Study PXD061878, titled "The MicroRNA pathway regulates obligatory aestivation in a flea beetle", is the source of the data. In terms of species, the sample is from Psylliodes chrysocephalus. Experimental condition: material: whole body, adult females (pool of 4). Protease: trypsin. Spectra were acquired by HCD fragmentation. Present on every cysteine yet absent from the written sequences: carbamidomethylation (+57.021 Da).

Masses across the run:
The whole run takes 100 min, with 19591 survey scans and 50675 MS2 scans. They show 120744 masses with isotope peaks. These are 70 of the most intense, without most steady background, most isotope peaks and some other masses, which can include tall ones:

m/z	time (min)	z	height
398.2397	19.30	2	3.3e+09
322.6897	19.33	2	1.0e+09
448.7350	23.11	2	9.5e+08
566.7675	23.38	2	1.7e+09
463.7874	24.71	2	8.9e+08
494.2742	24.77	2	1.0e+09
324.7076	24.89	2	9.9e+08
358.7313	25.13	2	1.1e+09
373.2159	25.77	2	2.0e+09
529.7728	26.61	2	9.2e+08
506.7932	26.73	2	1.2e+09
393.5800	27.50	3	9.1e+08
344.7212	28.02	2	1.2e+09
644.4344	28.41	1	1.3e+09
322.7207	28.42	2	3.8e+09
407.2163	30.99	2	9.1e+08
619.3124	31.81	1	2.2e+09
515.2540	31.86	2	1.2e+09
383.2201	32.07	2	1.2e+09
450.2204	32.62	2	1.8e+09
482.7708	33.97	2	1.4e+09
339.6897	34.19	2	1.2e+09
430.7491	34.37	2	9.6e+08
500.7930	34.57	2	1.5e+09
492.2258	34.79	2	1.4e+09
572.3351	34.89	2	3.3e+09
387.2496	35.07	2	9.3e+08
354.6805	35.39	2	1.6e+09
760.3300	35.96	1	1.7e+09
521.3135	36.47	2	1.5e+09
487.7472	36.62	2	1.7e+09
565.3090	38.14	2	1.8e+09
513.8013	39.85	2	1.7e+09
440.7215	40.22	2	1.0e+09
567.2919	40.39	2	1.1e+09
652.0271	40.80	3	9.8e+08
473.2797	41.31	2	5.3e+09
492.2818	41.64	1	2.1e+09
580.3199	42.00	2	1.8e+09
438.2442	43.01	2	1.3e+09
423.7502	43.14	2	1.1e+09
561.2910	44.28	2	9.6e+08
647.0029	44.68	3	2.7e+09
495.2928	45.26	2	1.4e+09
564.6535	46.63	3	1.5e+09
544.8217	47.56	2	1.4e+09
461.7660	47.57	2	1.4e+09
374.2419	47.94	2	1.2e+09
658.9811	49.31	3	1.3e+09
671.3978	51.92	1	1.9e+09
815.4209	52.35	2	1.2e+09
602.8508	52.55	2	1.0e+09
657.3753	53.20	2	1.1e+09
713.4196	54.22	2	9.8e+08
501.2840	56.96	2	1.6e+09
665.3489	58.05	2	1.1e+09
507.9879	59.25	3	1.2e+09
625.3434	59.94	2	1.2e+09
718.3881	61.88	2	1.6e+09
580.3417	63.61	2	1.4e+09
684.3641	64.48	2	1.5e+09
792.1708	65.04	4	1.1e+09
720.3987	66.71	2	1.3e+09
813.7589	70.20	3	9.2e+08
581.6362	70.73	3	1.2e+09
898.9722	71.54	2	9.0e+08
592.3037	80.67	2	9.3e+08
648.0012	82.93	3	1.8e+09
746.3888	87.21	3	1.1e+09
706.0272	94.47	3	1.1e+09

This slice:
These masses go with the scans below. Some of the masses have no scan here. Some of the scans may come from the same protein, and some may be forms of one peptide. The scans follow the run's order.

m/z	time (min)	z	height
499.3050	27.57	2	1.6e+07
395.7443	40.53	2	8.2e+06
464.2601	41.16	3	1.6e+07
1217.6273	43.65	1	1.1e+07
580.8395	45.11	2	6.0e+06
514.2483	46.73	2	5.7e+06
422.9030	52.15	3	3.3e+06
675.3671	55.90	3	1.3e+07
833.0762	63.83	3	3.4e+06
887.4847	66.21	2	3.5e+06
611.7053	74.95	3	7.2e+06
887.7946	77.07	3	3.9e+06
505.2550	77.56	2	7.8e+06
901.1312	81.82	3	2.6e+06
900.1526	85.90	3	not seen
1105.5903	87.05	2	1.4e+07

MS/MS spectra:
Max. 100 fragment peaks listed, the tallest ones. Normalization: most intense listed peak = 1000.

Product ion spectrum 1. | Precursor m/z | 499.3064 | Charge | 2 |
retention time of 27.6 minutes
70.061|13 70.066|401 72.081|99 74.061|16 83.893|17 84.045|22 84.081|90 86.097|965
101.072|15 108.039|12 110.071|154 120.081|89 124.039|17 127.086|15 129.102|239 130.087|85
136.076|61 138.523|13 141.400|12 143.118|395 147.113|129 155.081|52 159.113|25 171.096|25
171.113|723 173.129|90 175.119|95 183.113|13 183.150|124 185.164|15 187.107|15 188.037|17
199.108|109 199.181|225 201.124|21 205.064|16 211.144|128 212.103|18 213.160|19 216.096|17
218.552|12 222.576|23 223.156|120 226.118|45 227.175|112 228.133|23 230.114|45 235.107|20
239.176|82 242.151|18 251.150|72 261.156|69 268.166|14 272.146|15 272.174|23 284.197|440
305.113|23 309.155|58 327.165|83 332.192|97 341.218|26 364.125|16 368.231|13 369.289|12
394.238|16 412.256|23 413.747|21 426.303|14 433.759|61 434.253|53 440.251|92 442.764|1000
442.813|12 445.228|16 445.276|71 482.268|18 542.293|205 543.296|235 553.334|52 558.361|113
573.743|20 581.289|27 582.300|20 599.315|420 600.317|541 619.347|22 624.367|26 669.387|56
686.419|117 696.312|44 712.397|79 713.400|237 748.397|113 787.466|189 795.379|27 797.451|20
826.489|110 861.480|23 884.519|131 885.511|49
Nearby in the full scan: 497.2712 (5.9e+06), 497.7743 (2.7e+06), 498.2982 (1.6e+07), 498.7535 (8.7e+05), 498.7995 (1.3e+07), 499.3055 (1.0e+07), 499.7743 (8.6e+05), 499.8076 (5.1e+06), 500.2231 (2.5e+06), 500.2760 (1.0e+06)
Call: IPTQILANK (firm)
Protein: RCC1-like domain-containing protein (PSYICH_LOCUS13160, A0A9P0DBI9)
Marked peaks: imm(P) = 70.066 | imm(T) = 74.061 | imm(Q-NH3) = 84.045 | imm(K-NH3) = 84.081 | imm(L/I) = 86.097 | imm(Q) = 101.072 | y1-H2O = 129.102 | y1-NH3 = 130.087 | y1 = 147.113 | internal-PT-CO = 171.113 | a2 = 183.150 | internal-PT = 199.108 | internal-IL-CO = 199.181 | b2 = 211.144 | internal-TQ-H2O = 212.103 | internal-IL = 227.175 | internal-TQ = 230.114 | internal-QI = 242.151 | y2 = 261.156 | a3 = 284.197 | internal-PTQ-H2O = 309.155 | internal-PTQ = 327.165 | y3 = 332.192 | y7 2+ = 394.238 | a4 = 412.256 | y8-H2O 2+ = 433.759 | y8-NH3 2+ = 434.253 | b4 = 440.251 | y8 2+ = 442.764 | y4 = 445.276 | b5 = 553.334 | y5 = 558.361 | internal-PTQILA = 624.367 | y6-NH3 = 669.387 | y6 = 686.419 | y7 = 787.466 | y8 = 884.519

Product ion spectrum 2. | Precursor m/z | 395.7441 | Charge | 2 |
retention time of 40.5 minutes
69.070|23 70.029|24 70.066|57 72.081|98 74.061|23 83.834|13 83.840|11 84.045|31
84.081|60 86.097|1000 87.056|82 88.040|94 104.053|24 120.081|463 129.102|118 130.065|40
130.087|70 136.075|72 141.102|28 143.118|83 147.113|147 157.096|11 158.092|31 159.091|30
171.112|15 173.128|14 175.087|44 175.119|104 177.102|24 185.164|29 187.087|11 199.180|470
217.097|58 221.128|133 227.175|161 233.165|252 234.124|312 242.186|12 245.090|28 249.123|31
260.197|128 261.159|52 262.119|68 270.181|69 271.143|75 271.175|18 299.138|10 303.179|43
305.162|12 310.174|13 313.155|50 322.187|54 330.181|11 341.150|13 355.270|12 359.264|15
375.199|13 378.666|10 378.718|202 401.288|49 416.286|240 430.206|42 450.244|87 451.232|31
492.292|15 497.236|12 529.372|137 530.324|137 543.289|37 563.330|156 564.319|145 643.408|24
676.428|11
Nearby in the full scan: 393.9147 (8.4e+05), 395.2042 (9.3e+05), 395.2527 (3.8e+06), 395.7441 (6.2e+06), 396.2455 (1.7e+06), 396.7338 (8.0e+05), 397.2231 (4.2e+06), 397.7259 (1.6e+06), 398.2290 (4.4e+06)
Call: NFLGVLK (firm)
Protein: CHK kinase-like domain-containing protein (PSYICH_LOCUS6774, A0A9P0GAV4)
Marked peaks: imm(V) = 72.081 | imm(K-NH3) = 84.081 | imm(L/I) = 86.097 | a1 = 87.056 | imm(F) = 120.081 | y1-H2O = 129.102 | y1-NH3 = 130.087 | internal-LG-CO = 143.118 | y1 = 147.113 | internal-GV = 157.096 | internal-LG = 171.112 | internal-FL-CO = 233.165 | a2 = 234.124 | y2-H2O = 242.186 | b2-NH3 = 245.090 | y2 = 260.197 | internal-FL = 261.159 | b2 = 262.119 | internal-LGV = 270.181 | y3 = 359.264 | b3 = 375.199 | y4 = 416.286 | y5 = 529.372 | y6 = 676.428

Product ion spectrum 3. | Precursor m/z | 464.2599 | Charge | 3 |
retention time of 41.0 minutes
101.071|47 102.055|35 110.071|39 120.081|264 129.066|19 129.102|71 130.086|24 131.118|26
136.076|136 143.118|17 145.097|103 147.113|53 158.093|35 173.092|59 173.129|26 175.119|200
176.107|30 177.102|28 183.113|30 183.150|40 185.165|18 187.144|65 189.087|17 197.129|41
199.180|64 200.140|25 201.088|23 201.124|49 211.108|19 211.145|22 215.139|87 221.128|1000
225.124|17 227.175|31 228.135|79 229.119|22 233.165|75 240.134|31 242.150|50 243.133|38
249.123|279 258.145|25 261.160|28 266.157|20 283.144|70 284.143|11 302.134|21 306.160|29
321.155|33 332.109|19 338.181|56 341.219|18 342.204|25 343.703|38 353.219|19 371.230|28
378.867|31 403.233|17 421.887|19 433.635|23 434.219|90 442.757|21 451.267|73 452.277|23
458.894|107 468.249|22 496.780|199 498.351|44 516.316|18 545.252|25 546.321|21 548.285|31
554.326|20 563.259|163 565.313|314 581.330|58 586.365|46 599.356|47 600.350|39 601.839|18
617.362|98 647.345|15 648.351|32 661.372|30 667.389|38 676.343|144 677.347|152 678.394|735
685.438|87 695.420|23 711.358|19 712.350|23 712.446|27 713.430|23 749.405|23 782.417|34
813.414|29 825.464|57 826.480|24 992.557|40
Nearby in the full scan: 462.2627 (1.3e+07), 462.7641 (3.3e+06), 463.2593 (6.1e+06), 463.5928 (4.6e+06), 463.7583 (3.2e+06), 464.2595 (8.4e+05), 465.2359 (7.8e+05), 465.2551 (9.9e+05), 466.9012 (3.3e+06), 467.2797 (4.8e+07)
Call: unassigned

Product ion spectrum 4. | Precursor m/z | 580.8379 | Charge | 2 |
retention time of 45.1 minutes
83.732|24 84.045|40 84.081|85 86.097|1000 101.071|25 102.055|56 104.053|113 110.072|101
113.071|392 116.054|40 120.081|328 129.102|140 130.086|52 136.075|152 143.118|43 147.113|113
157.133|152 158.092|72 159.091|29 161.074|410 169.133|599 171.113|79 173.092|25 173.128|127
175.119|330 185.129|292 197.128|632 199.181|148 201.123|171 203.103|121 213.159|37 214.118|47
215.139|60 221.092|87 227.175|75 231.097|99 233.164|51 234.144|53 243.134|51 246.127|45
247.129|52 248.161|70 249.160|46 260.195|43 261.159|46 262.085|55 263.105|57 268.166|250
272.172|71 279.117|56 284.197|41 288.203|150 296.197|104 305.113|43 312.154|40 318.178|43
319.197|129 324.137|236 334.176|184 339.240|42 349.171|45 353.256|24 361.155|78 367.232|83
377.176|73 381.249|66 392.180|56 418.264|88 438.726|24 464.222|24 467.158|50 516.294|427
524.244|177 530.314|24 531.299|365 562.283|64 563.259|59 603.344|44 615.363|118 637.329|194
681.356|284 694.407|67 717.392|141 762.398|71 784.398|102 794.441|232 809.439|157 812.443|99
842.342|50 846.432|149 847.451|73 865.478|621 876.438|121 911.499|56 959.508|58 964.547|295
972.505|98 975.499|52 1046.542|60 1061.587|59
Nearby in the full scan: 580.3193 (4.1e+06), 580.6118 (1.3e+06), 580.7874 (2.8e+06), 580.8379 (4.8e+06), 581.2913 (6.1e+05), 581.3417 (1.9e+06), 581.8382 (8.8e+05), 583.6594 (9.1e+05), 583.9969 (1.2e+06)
Call: VPVALTYELR (firm)
Protein: Zinc carboxypeptidase A 1 (PSYICH_LOCUS3746, A0A9P0CLT2)
Marked peaks: imm(E-H2O) = 84.045 | imm(L/I) = 86.097 | imm(E) = 102.055 | imm(Y) = 136.075 | y1-NH3 = 158.092 | a2 = 169.133 | y1 = 175.119 | b2 = 197.128 | internal-PVA = 268.166 | internal-VAL = 284.197 | y2 = 288.203 | b3 = 296.197 | a4 = 339.240 | b4 = 367.232 | internal-PVAL = 381.249 | y9 2+ = 531.299 | y5 = 681.356 | y6 = 794.441 | y7 = 865.478 | y8 = 964.547
Apparently also in the isolation window: TETMHQNLFLFSDR [z=3] - b2 = 231.097 | y3 = 377.176 | y4 = 524.244 | y5 = 637.329 | y6 = 784.398 | b7 = 842.342

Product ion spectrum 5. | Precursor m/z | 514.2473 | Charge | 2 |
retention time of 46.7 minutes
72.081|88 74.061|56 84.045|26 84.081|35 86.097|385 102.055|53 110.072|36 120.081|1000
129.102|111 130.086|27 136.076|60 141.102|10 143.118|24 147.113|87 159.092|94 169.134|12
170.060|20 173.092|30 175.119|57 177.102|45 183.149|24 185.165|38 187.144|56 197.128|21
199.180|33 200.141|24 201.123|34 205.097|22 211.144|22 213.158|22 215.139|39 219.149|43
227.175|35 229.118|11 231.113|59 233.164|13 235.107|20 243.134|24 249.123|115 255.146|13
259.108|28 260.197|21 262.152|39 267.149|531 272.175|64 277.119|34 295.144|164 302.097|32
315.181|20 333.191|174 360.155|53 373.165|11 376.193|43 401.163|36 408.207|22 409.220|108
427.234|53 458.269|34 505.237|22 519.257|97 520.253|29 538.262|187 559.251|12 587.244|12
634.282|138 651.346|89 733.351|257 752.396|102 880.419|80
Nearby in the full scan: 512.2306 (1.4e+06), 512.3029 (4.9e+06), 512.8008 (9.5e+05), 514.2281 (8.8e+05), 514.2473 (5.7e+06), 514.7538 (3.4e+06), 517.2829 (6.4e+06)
Call: FFVDGEWK (firm)
Protein: 5'-AMP-activated protein kinase subunit beta-1 (PSYICH_LOCUS1073, A0A9P0CG36)
Marked peaks: imm(V) = 72.081 | imm(E-H2O) = 84.045 | imm(K-NH3) = 84.081 | imm(E) = 102.055 | imm(F) = 120.081 | y1-H2O = 129.102 | y1-NH3 = 130.086 | y1 = 147.113 | imm(W) = 159.092 | a2 = 267.149 | b2 = 295.144 | internal-DGE = 302.097 | y2-H2O = 315.181 | y2 = 333.191 | internal-VDGE = 401.163 | y4 = 519.257 | y5 = 634.282 | y6 = 733.351 | y7 = 880.419
Apparently also in the isolation window: EFTLEFSR [z=2] - y1 = 175.119 | y2 = 262.152 | b2 = 277.119 | y3 = 409.220 | y4 = 538.262 | y5 = 651.346 | y6 = 752.396

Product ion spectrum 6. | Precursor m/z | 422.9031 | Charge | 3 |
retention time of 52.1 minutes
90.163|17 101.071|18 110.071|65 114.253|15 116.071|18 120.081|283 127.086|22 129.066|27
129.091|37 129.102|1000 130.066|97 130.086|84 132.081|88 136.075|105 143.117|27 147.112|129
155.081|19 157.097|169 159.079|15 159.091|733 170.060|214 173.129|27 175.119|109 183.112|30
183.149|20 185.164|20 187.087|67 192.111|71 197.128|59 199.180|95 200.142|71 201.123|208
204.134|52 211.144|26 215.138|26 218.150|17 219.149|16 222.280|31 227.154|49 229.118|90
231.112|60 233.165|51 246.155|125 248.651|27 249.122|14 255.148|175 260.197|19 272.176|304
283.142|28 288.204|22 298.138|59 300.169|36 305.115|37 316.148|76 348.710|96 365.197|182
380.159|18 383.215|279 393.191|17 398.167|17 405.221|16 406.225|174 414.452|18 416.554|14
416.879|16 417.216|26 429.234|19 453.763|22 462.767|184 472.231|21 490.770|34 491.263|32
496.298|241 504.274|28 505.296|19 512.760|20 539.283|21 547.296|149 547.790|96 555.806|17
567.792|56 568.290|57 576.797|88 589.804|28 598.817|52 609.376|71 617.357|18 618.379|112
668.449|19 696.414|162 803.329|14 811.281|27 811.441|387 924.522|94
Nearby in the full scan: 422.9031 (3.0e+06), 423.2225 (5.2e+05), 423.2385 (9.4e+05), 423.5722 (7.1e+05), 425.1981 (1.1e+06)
Call: GVWLDSLIHAR (firm)
Protein: Zinc carboxypeptidase A 1 (PSYICH_LOCUS3746, A0A9P0CLT2)
Marked peaks: imm(H) = 110.071 | a2 = 129.102 | b2 = 157.097 | imm(W) = 159.091 | internal-SL-CO = 173.129 | y1 = 175.119 | internal-SL-H2O = 183.112 | y3 2+ = 192.111 | internal-SL = 201.123 | internal-LD = 229.118 | y2 = 246.155 | y4 2+ = 248.651 | internal-WL-CO = 272.176 | internal-LDS-H2O = 298.138 | internal-WL = 300.169 | internal-LDS = 316.148 | y6 2+ = 348.710 | y3 = 383.215 | y7 2+ = 406.225 | internal-LDSL = 429.234 | y8-H2O 2+ = 453.763 | y8 2+ = 462.767 | y4 = 496.298 | y9-NH3 2+ = 547.296 | y9 2+ = 555.806 | y5 = 609.376 | y6 = 696.414 | y7 = 811.441 | y8 = 924.522

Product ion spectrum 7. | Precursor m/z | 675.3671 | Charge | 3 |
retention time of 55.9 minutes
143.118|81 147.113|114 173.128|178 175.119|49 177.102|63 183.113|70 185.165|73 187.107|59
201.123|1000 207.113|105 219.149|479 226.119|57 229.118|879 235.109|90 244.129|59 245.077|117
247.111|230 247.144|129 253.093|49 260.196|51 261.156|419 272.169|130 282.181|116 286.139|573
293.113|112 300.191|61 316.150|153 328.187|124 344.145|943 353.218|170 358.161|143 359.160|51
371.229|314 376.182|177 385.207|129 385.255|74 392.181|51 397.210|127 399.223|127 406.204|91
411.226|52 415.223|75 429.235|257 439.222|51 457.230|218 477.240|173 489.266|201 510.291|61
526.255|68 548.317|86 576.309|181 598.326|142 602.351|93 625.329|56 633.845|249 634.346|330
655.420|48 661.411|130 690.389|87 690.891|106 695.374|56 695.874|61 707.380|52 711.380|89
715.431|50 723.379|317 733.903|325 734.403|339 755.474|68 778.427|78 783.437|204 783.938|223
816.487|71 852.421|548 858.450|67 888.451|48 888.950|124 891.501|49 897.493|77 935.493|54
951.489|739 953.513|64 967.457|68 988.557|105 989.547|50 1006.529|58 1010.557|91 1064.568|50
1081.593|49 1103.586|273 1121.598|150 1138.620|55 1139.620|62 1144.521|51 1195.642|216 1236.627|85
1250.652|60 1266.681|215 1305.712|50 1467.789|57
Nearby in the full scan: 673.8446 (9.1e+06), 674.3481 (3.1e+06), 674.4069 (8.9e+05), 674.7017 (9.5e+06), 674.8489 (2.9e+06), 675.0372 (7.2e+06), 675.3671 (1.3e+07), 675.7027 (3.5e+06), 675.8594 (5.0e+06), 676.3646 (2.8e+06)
Call: VEDIVSIAGGAGHTLILDNK via the M+2 peak (firm)
Protein: RCC1-like domain-containing protein (PSYICH_LOCUS13160, A0A9P0DBI9)
Marked peaks: y1 = 147.113 | internal-VS = 187.107 | a2 = 201.123 | b2 = 229.118 | y2-NH3 = 244.129 | internal-ED = 245.077 | y2 = 261.156 | internal-IVS-H2O = 282.181 | internal-IVS = 300.191 | a3 = 316.150 | internal-DIV = 328.187 | b3 = 344.145 | internal-EDI = 358.161 | y3-NH3 = 359.160 | internal-VSIA = 371.229 | y3 = 376.182 | a4 = 429.235 | b4-H2O = 439.222 | b4 = 457.230 | y4 = 489.266 | y12 2+ = 598.326 | y5 = 602.351 | y13 2+ = 633.845 | y13 2+ 13C = 634.346 | y14 2+ = 690.389 | y14 2+ 13C = 690.891 | y6 = 715.431 | y15 2+ = 733.903 | y15 2+ 13C = 734.403 | y16 2+ = 783.437 | y16 2+ 13C = 783.938 | y7 = 816.487 | y18 2+ = 897.493 | y9 = 1010.557 | y10-NH3 = 1064.568 | y10 = 1081.593 | y11-NH3 = 1121.598 | y11 = 1138.620 | y11 13C = 1139.620 | y12 = 1195.642 | y13 = 1266.681

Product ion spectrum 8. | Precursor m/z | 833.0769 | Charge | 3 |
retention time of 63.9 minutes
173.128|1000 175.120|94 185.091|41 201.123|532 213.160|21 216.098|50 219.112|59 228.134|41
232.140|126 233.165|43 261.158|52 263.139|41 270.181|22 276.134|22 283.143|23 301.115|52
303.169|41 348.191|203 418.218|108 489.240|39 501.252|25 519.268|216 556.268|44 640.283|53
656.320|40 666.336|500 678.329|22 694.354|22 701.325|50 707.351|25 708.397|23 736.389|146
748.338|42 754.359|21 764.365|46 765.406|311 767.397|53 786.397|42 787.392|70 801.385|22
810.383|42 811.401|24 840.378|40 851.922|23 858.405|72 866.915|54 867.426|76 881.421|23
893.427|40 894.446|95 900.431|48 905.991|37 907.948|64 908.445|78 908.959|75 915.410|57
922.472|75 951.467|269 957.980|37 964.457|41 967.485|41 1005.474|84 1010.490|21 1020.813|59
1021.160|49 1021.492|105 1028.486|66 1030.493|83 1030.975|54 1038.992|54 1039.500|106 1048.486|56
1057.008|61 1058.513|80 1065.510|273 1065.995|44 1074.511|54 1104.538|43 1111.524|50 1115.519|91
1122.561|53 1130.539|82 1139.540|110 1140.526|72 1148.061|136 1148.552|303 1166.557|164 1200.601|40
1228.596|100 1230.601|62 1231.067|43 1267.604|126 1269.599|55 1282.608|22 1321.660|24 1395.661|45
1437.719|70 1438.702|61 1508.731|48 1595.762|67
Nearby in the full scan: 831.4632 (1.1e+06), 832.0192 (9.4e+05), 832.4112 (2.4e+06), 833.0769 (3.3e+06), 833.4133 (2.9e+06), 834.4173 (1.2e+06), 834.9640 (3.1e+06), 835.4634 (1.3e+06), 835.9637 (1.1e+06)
Call: TVFAGWTHSAGLTTNGEVFTWGR via the M+2 peak (firm)
Protein: RCC1-like domain-containing protein (PSYICH_LOCUS13160, A0A9P0DBI9)
Marked peaks: a2 = 173.128 | y1 = 175.120 | b2 = 201.123 | internal-TN = 216.098 | internal-FA = 219.112 | y2 = 232.140 | internal-FAG = 276.134 | internal-NGE = 301.115 | b3 = 348.191 | y3 = 418.218 | y4-H2O = 501.252 | y4 = 519.268 | b13-H2O 2+ = 656.320 | y5 = 666.336 | b15-NH3 2+ = 764.365 | y6 = 765.406 | b16 2+ = 801.385 | y16-NH3 2+ = 858.405 | y16 2+ = 866.915 | y7 = 894.446 | b8 = 900.431 | y17-H2O 2+ = 908.445 | y8 = 951.467 | y18 2+ = 1010.490 | b20-H2O 2+ = 1030.493 | b20-NH3 2+ = 1030.975 | y19 2+ = 1038.992 | b20 2+ = 1039.500 | y9-NH3 = 1048.486 | b10 = 1058.513 | y9 = 1065.510 | y20-NH3 2+ = 1065.995 | y20 2+ = 1074.511 | b11 = 1115.519 | y21-NH3 2+ = 1139.540 | y21 2+ = 1148.061 | y10-H2O = 1148.552 | y10 = 1166.557 | b12 = 1228.596 | y11 = 1267.604 | y13 = 1437.719 | y14 = 1508.731 | y15 = 1595.762

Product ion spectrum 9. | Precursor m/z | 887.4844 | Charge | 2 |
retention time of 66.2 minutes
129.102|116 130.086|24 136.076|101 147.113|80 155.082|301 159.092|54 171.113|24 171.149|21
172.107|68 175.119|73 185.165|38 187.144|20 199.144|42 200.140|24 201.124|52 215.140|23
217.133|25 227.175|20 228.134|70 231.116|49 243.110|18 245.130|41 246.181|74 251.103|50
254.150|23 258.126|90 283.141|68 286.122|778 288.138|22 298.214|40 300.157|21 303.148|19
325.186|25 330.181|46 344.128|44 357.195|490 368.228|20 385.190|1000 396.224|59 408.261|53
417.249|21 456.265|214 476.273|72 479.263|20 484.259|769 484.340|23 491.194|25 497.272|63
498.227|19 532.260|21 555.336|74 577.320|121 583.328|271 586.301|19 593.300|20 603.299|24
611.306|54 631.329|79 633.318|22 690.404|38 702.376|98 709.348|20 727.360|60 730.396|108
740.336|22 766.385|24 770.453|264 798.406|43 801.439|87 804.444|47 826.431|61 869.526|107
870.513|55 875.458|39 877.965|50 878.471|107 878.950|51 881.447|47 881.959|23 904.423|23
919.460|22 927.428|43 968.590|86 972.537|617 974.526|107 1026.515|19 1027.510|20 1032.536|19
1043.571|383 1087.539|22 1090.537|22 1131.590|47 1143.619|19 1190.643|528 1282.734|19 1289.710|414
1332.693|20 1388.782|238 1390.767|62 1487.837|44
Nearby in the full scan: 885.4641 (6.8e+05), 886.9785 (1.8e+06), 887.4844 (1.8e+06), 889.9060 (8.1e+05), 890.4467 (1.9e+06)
Call: PGMVVVFAPANITTEVK via the M+1 peak (good)
Marked peaks: y1-H2O = 129.102 | y1-NH3 = 130.086 | y1 = 147.113 | b2 = 155.082 | internal-VV-CO = 171.149 | internal-IT-CO = 187.144 | internal-VV = 199.144 | internal-NI-CO = 200.140 | internal-IT = 215.140 | internal-NI = 228.134 | internal-MV = 231.116 | y2 = 246.181 | a3 = 258.126 | internal-PAN = 283.141 | b3 = 286.122 | internal-GMV = 288.138 | internal-VVV = 298.214 | a4 = 357.195 | b4 = 385.190 | internal-PANI = 396.224 | internal-VVFA = 417.249 | a5 = 456.265 | y4 = 476.273 | b5 = 484.259 | internal-PANIT = 497.272 | a6 = 555.336 | y5 = 577.320 | b6 = 583.328 | y6 = 690.404 | b7 = 730.396 | b8 = 801.439 | y7 = 804.444 | precursor-NH3 2+ = 878.471 | y9 = 972.537 | y10 = 1043.571 | y11 = 1190.643 | y12 = 1289.710 | y13 = 1388.782 | y14 = 1487.837

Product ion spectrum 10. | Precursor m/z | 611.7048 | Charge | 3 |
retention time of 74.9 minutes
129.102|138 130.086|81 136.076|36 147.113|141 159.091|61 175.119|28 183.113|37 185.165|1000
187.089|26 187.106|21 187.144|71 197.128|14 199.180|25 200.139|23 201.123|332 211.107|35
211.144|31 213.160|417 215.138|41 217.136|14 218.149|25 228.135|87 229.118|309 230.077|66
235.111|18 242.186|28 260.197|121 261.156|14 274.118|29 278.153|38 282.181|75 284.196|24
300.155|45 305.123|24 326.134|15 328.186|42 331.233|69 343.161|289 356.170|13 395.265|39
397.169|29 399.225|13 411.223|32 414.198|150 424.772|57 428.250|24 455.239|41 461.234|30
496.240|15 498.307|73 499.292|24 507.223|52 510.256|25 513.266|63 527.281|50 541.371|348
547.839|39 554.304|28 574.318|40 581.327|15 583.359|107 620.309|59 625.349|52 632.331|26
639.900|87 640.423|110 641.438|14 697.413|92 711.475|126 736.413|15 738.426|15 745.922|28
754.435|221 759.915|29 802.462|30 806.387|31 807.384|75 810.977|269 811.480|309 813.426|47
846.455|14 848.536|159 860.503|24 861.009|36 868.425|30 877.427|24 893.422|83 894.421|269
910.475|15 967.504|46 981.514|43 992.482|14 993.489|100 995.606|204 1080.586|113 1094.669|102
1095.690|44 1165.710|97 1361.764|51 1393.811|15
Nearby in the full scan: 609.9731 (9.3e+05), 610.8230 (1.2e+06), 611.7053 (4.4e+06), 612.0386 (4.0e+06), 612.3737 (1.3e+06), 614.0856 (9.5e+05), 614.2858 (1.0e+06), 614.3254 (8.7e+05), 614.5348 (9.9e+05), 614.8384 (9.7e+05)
Call: LVLNDLAVFHAVPLALK (firm)
Protein: CHK kinase-like domain-containing protein (PSYICH_LOCUS6774, A0A9P0GAV4)
Marked peaks: y1-H2O = 129.102 | y1-NH3 = 130.086 | y1 = 147.113 | a2 = 185.165 | internal-VP = 197.128 | internal-LN-CO = 200.139 | internal-DL-CO = 201.123 | internal-PL = 211.144 | b2 = 213.160 | internal-LN = 228.135 | internal-DL = 229.118 | internal-ND = 230.077 | y2-H2O = 242.186 | y2 = 260.197 | internal-PLA = 282.181 | internal-LAV = 284.196 | internal-DLA = 300.155 | y3 = 331.233 | internal-LND = 343.161 | internal-FHA = 356.170 | internal-PLAL = 395.265 | internal-DLAV = 399.225 | internal-NDLA = 414.198 | y8 2+ = 424.772 | internal-AVFH = 455.239 | y9 2+ = 498.307 | y5 = 541.371 | y10 2+ = 547.839 | y11 2+ = 583.359 | y12 2+ = 639.900 | y13 2+ = 697.413 | y7 = 711.475 | y14-NH3 2+ = 745.922 | y14 2+ = 754.435 | y15-NH3 2+ = 802.462 | y15 2+ = 810.977 | y15 2+ 13C = 811.480 | y8 = 848.536 | y16 2+ = 860.503 | y16 2+ 13C = 861.009 | y9 = 995.606 | y10 = 1094.669 | y11 = 1165.710 | y13 = 1393.811

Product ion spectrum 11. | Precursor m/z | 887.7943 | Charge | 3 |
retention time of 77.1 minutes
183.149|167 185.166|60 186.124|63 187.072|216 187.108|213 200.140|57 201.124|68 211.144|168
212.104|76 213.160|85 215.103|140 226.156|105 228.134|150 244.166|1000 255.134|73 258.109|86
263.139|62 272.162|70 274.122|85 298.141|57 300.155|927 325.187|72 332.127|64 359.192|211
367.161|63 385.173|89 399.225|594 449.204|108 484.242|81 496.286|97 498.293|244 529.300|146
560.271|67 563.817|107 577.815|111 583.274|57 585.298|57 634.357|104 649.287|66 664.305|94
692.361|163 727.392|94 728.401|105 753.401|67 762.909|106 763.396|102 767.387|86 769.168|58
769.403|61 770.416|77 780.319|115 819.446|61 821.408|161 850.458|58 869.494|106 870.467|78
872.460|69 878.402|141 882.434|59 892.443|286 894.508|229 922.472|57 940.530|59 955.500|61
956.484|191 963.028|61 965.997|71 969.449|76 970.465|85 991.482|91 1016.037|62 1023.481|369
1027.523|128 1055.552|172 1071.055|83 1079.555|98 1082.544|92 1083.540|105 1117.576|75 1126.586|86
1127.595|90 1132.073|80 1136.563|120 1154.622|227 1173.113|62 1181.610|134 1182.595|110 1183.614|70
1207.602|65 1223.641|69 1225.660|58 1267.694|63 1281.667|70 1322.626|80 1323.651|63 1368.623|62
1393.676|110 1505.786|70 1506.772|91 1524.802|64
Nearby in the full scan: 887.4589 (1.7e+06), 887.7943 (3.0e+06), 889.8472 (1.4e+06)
Call: DALVVGKPNPYIADAIMAEYGIDPK via the M+1 peak (firm)
Protein: Phosphoglycolate phosphatase (PSYICH_LOCUS6666, A0A9P0CR22)
Marked peaks: internal-LV-CO = 185.166 | internal-GK = 186.124 | b2 = 187.072 | internal-PN = 212.104 | internal-LV = 213.160 | y2-H2O = 226.156 | y2 = 244.166 | internal-ADA = 258.109 | a3 = 272.162 | b3 = 300.155 | internal-MAE = 332.127 | y3 = 359.192 | b4 = 399.225 | internal-YGID = 449.204 | b10 2+ = 496.286 | b5 = 498.293 | y5 = 529.300 | y10-NH3 2+ = 560.271 | b11 2+ = 577.815 | b12 2+ = 634.357 | y6 = 692.361 | b14 2+ = 727.392 | b15 2+ = 762.909 | b16 2+ = 819.446 | y7 = 821.408 | y8 = 892.443 | b9 = 894.508 | y9 = 1023.481 | y10 = 1136.563 | b11 = 1154.622 | y11 = 1207.602 | b12 = 1267.694 | y12 = 1322.626 | y13 = 1393.676 | y14 = 1506.772 | b15 = 1524.802

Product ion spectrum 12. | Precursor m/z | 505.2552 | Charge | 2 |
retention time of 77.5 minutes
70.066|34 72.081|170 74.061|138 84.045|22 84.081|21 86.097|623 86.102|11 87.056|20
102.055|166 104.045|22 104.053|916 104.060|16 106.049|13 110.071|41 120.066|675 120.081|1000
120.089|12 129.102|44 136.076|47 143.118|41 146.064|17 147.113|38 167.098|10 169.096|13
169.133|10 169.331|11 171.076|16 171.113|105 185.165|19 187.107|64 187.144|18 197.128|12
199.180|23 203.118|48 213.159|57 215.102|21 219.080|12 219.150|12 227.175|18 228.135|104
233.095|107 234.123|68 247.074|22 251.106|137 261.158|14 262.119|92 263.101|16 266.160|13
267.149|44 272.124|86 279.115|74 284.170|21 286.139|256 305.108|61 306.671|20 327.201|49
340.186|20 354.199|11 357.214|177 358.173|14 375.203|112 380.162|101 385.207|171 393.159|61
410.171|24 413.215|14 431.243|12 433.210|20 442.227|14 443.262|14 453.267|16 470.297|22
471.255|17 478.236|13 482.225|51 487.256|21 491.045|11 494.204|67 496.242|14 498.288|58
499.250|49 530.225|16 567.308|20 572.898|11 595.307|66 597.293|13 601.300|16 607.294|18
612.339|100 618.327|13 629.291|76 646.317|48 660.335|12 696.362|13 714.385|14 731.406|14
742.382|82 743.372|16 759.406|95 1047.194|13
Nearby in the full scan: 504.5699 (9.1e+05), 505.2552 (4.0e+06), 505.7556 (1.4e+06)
Call: LGDVLNFMT (firm)
Protein: Phosphoglycolate phosphatase (PSYICH_LOCUS6666, A0A9P0CR22)
Marked peaks: imm(V) = 72.081 | imm(T) = 74.061 | imm(L/I) = 86.097 | imm(N) = 87.056 | y1-H2O = 102.055 | imm(M) = 104.053 | y1 = 120.066 | imm(F) = 120.081 | a2 = 143.118 | b2 = 171.113 | internal-VL-CO = 185.165 | internal-DV-CO = 187.107 | internal-VL = 213.159 | internal-DV = 215.102 | internal-LN = 228.135 | y2-H2O = 233.095 | internal-NF-CO = 234.123 | y2 = 251.106 | internal-NF = 262.119 | internal-GDV = 272.124 | internal-FM = 279.115 | b3 = 286.139 | internal-VLN = 327.201 | a4 = 357.214 | internal-LNF = 375.203 | y3-H2O = 380.162 | b4 = 385.207 | internal-NFM = 393.159 | internal-DVLN = 442.227 | a5 = 470.297 | y4-H2O = 494.204 | b5 = 498.288 | b6-NH3 = 595.307 | y5-H2O = 607.294 | b6 = 612.339 | a7 = 731.406 | b7-NH3 = 742.382 | b7 = 759.406

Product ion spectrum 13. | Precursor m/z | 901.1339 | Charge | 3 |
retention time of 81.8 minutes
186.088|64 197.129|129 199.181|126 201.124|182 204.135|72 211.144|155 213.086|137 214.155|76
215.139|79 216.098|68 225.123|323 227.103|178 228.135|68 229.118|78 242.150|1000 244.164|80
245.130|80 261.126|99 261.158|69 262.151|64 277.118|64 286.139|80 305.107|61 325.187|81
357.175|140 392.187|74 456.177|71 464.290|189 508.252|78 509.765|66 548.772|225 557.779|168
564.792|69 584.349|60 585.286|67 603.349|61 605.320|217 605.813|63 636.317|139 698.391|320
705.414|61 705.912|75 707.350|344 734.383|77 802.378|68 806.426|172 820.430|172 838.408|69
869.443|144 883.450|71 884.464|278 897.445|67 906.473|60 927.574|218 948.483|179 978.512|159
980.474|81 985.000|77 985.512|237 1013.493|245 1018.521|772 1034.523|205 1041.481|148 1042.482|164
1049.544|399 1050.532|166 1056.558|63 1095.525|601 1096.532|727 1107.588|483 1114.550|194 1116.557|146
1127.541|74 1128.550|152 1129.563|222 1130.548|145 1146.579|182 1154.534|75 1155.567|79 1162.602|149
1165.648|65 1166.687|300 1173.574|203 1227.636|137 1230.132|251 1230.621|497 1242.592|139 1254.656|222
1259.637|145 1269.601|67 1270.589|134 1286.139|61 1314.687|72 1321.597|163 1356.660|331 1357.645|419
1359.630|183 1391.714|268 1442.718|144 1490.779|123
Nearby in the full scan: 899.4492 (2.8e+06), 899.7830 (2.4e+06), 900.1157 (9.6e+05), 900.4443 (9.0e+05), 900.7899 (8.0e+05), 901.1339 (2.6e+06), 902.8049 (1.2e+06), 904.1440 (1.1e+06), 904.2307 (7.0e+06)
Call: RLDEALWETLSQIQPDQDVGFLK (firm)
Protein: Ribosomal RNA-processing protein 42 (PSYICH_LOCUS8478, A0A9P0GCF1)
Marked peaks: y3 2+ = 204.135 | y4 = 464.290 | y9 2+ = 509.765 | b9-H2O 2+ = 548.772 | b9 2+ = 557.779 | y10-H2O 2+ = 564.792 | b10-H2O 2+ = 605.320 | b10-NH3 2+ = 605.813 | b6 = 698.391 | y7 = 806.426 | b7 = 884.464 | b16 2+ = 948.483 | a8 = 985.512 | b8 = 1013.493 | y9 = 1018.521 | y18-NH3 2+ = 1050.532 | b9-H2O = 1096.532 | b9 = 1114.550 | y10-H2O = 1128.550 | y10-NH3 = 1129.563 | y10 = 1146.579 | b10 = 1227.636 | b11 = 1314.687 | b12 = 1442.718

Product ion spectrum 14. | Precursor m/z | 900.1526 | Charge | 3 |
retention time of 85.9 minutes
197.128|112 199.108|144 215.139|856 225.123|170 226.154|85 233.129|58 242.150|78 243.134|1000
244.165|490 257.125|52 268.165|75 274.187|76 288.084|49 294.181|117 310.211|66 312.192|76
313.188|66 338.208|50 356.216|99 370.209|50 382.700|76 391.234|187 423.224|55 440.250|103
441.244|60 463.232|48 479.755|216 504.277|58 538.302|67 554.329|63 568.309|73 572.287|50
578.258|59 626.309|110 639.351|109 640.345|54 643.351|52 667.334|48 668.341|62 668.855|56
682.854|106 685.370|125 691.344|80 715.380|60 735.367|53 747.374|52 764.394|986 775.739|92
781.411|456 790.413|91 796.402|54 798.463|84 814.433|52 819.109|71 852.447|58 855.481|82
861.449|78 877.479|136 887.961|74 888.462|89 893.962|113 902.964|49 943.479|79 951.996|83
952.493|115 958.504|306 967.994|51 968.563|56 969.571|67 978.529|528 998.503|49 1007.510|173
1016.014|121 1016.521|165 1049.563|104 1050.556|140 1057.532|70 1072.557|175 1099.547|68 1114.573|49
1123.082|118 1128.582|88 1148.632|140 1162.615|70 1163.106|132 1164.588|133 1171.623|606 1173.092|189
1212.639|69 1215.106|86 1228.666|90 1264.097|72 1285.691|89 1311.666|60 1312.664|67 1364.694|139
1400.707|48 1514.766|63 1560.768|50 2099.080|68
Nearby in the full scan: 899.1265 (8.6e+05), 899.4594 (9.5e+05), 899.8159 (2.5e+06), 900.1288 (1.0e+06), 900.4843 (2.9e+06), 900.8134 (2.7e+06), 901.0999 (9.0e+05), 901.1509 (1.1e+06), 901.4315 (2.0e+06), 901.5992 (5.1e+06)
Call: EIIPTIQQFLNDHGLPEITFFPK via the M+1 peak (firm)
Protein: CHK kinase-like domain-containing protein (PSYICH_LOCUS6774, A0A9P0GAV4)
Marked peaks: internal-PT = 199.108 | a2 = 215.139 | b2-H2O = 225.123 | y2-H2O = 226.154 | internal-IQ = 242.150 | b2 = 243.134 | y2 = 244.165 | internal-QQ = 257.125 | internal-GLP = 268.165 | internal-IPT-H2O = 294.181 | internal-IPT = 312.192 | b3-H2O = 338.208 | b3 = 356.216 | internal-IQQ = 370.209 | y3 = 391.234 | internal-PTIQ = 440.250 | y7 2+ = 441.244 | y4 = 538.302 | internal-PTIQQ = 568.309 | y5 = 639.351 | y11 2+ = 643.351 | internal-PTIQQF = 715.380 | internal-PEITFF = 735.367 | y20 3+ = 781.411 | y14 2+ = 814.433 | y21 3+ = 819.109 | y15 2+ = 887.961 | y15 2+ 13C = 888.462 | y16-NH3 2+ = 943.479 | y16 2+ = 951.996 | y16 2+ 13C = 952.493 | y8 = 978.529 | y17-NH3 2+ = 1007.510 | y17 2+ = 1016.014 | y17 2+ 13C = 1016.521 | y18 2+ = 1072.557 | y19-NH3 2+ = 1114.573 | y19 2+ = 1123.082 | y10 = 1148.632 | y20-H2O 2+ = 1162.615 | y20-NH3 2+ = 1163.106 | y20 2+ = 1171.623 | y11 = 1285.691 | y12 = 1400.707 | y13 = 1514.766

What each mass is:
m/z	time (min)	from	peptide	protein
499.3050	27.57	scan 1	IPTQILANK	RCC1-like domain-containing protein (A0A9P0DBI9)
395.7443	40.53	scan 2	NFLGVLK	CHK kinase-like domain-containing protein (A0A9P0GAV4)
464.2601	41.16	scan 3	not assigned	-
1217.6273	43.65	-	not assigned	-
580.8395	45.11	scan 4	VPVALTYELR	Zinc carboxypeptidase A 1 (A0A9P0CLT2)
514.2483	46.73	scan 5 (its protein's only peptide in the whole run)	FFVDGEWK	5'-AMP-activated protein kinase subunit beta-1 (A0A9P0CG36) (rests on one peptide)
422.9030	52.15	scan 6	GVWLDSLIHAR	Zinc carboxypeptidase A 1 (A0A9P0CLT2)
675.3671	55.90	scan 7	VEDIVSIAGGAGHTLILDNK via the M+2 peak	RCC1-like domain-containing protein (A0A9P0DBI9)
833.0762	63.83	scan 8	TVFAGWTHSAGLTTNGEVFTWGR via the M+2 peak	RCC1-like domain-containing protein (A0A9P0DBI9)
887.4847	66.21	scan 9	PGMVVVFAPANITTEVK via the M+1 peak	-
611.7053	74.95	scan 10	LVLNDLAVFHAVPLALK	CHK kinase-like domain-containing protein (A0A9P0GAV4)
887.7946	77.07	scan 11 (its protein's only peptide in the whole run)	DALVVGKPNPYIADAIMAEYGIDPK via the M+1 peak	Phosphoglycolate phosphatase (A0A9P0CR22) (rests on one peptide)
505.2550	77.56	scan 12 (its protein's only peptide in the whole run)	LGDVLNFMT	Phosphoglycolate phosphatase (A0A9P0CR22) (rests on one peptide)
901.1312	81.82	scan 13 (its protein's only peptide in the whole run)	RLDEALWETLSQIQPDQDVGFLK	Ribosomal RNA-processing protein 42 (A0A9P0GCF1) (rests on one peptide)
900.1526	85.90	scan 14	EIIPTIQQFLNDHGLPEITFFPK via the M+1 peak	CHK kinase-like domain-containing protein (A0A9P0GAV4)
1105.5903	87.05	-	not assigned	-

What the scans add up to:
- Scans 1, 7 and 8: 3 peptides of RCC1-like domain-containing protein (PSYICH_LOCUS13160, A0A9P0DBI9). These scans cover residues 38-57, 252-274 and 339-347 of its 364 residues.
- Scans 2, 10 and 14: 3 peptides of CHK kinase-like domain-containing protein (PSYICH_LOCUS6774, A0A9P0GAV4). These scans cover residues 89-111, 157-173 and 344-350 of its 410 residues.
- Scans 4 and 6: 2 peptides of Zinc carboxypeptidase A 1 (PSYICH_LOCUS3746, A0A9P0CLT2). These scans cover residues 173-183 and 374-383 of its 427 residues.
- Scans 11 and 12: 2 peptides of Phosphoglycolate phosphatase (PSYICH_LOCUS6666, A0A9P0CR22). These scans cover residues 228-252 and 311-319 of its 319 residues.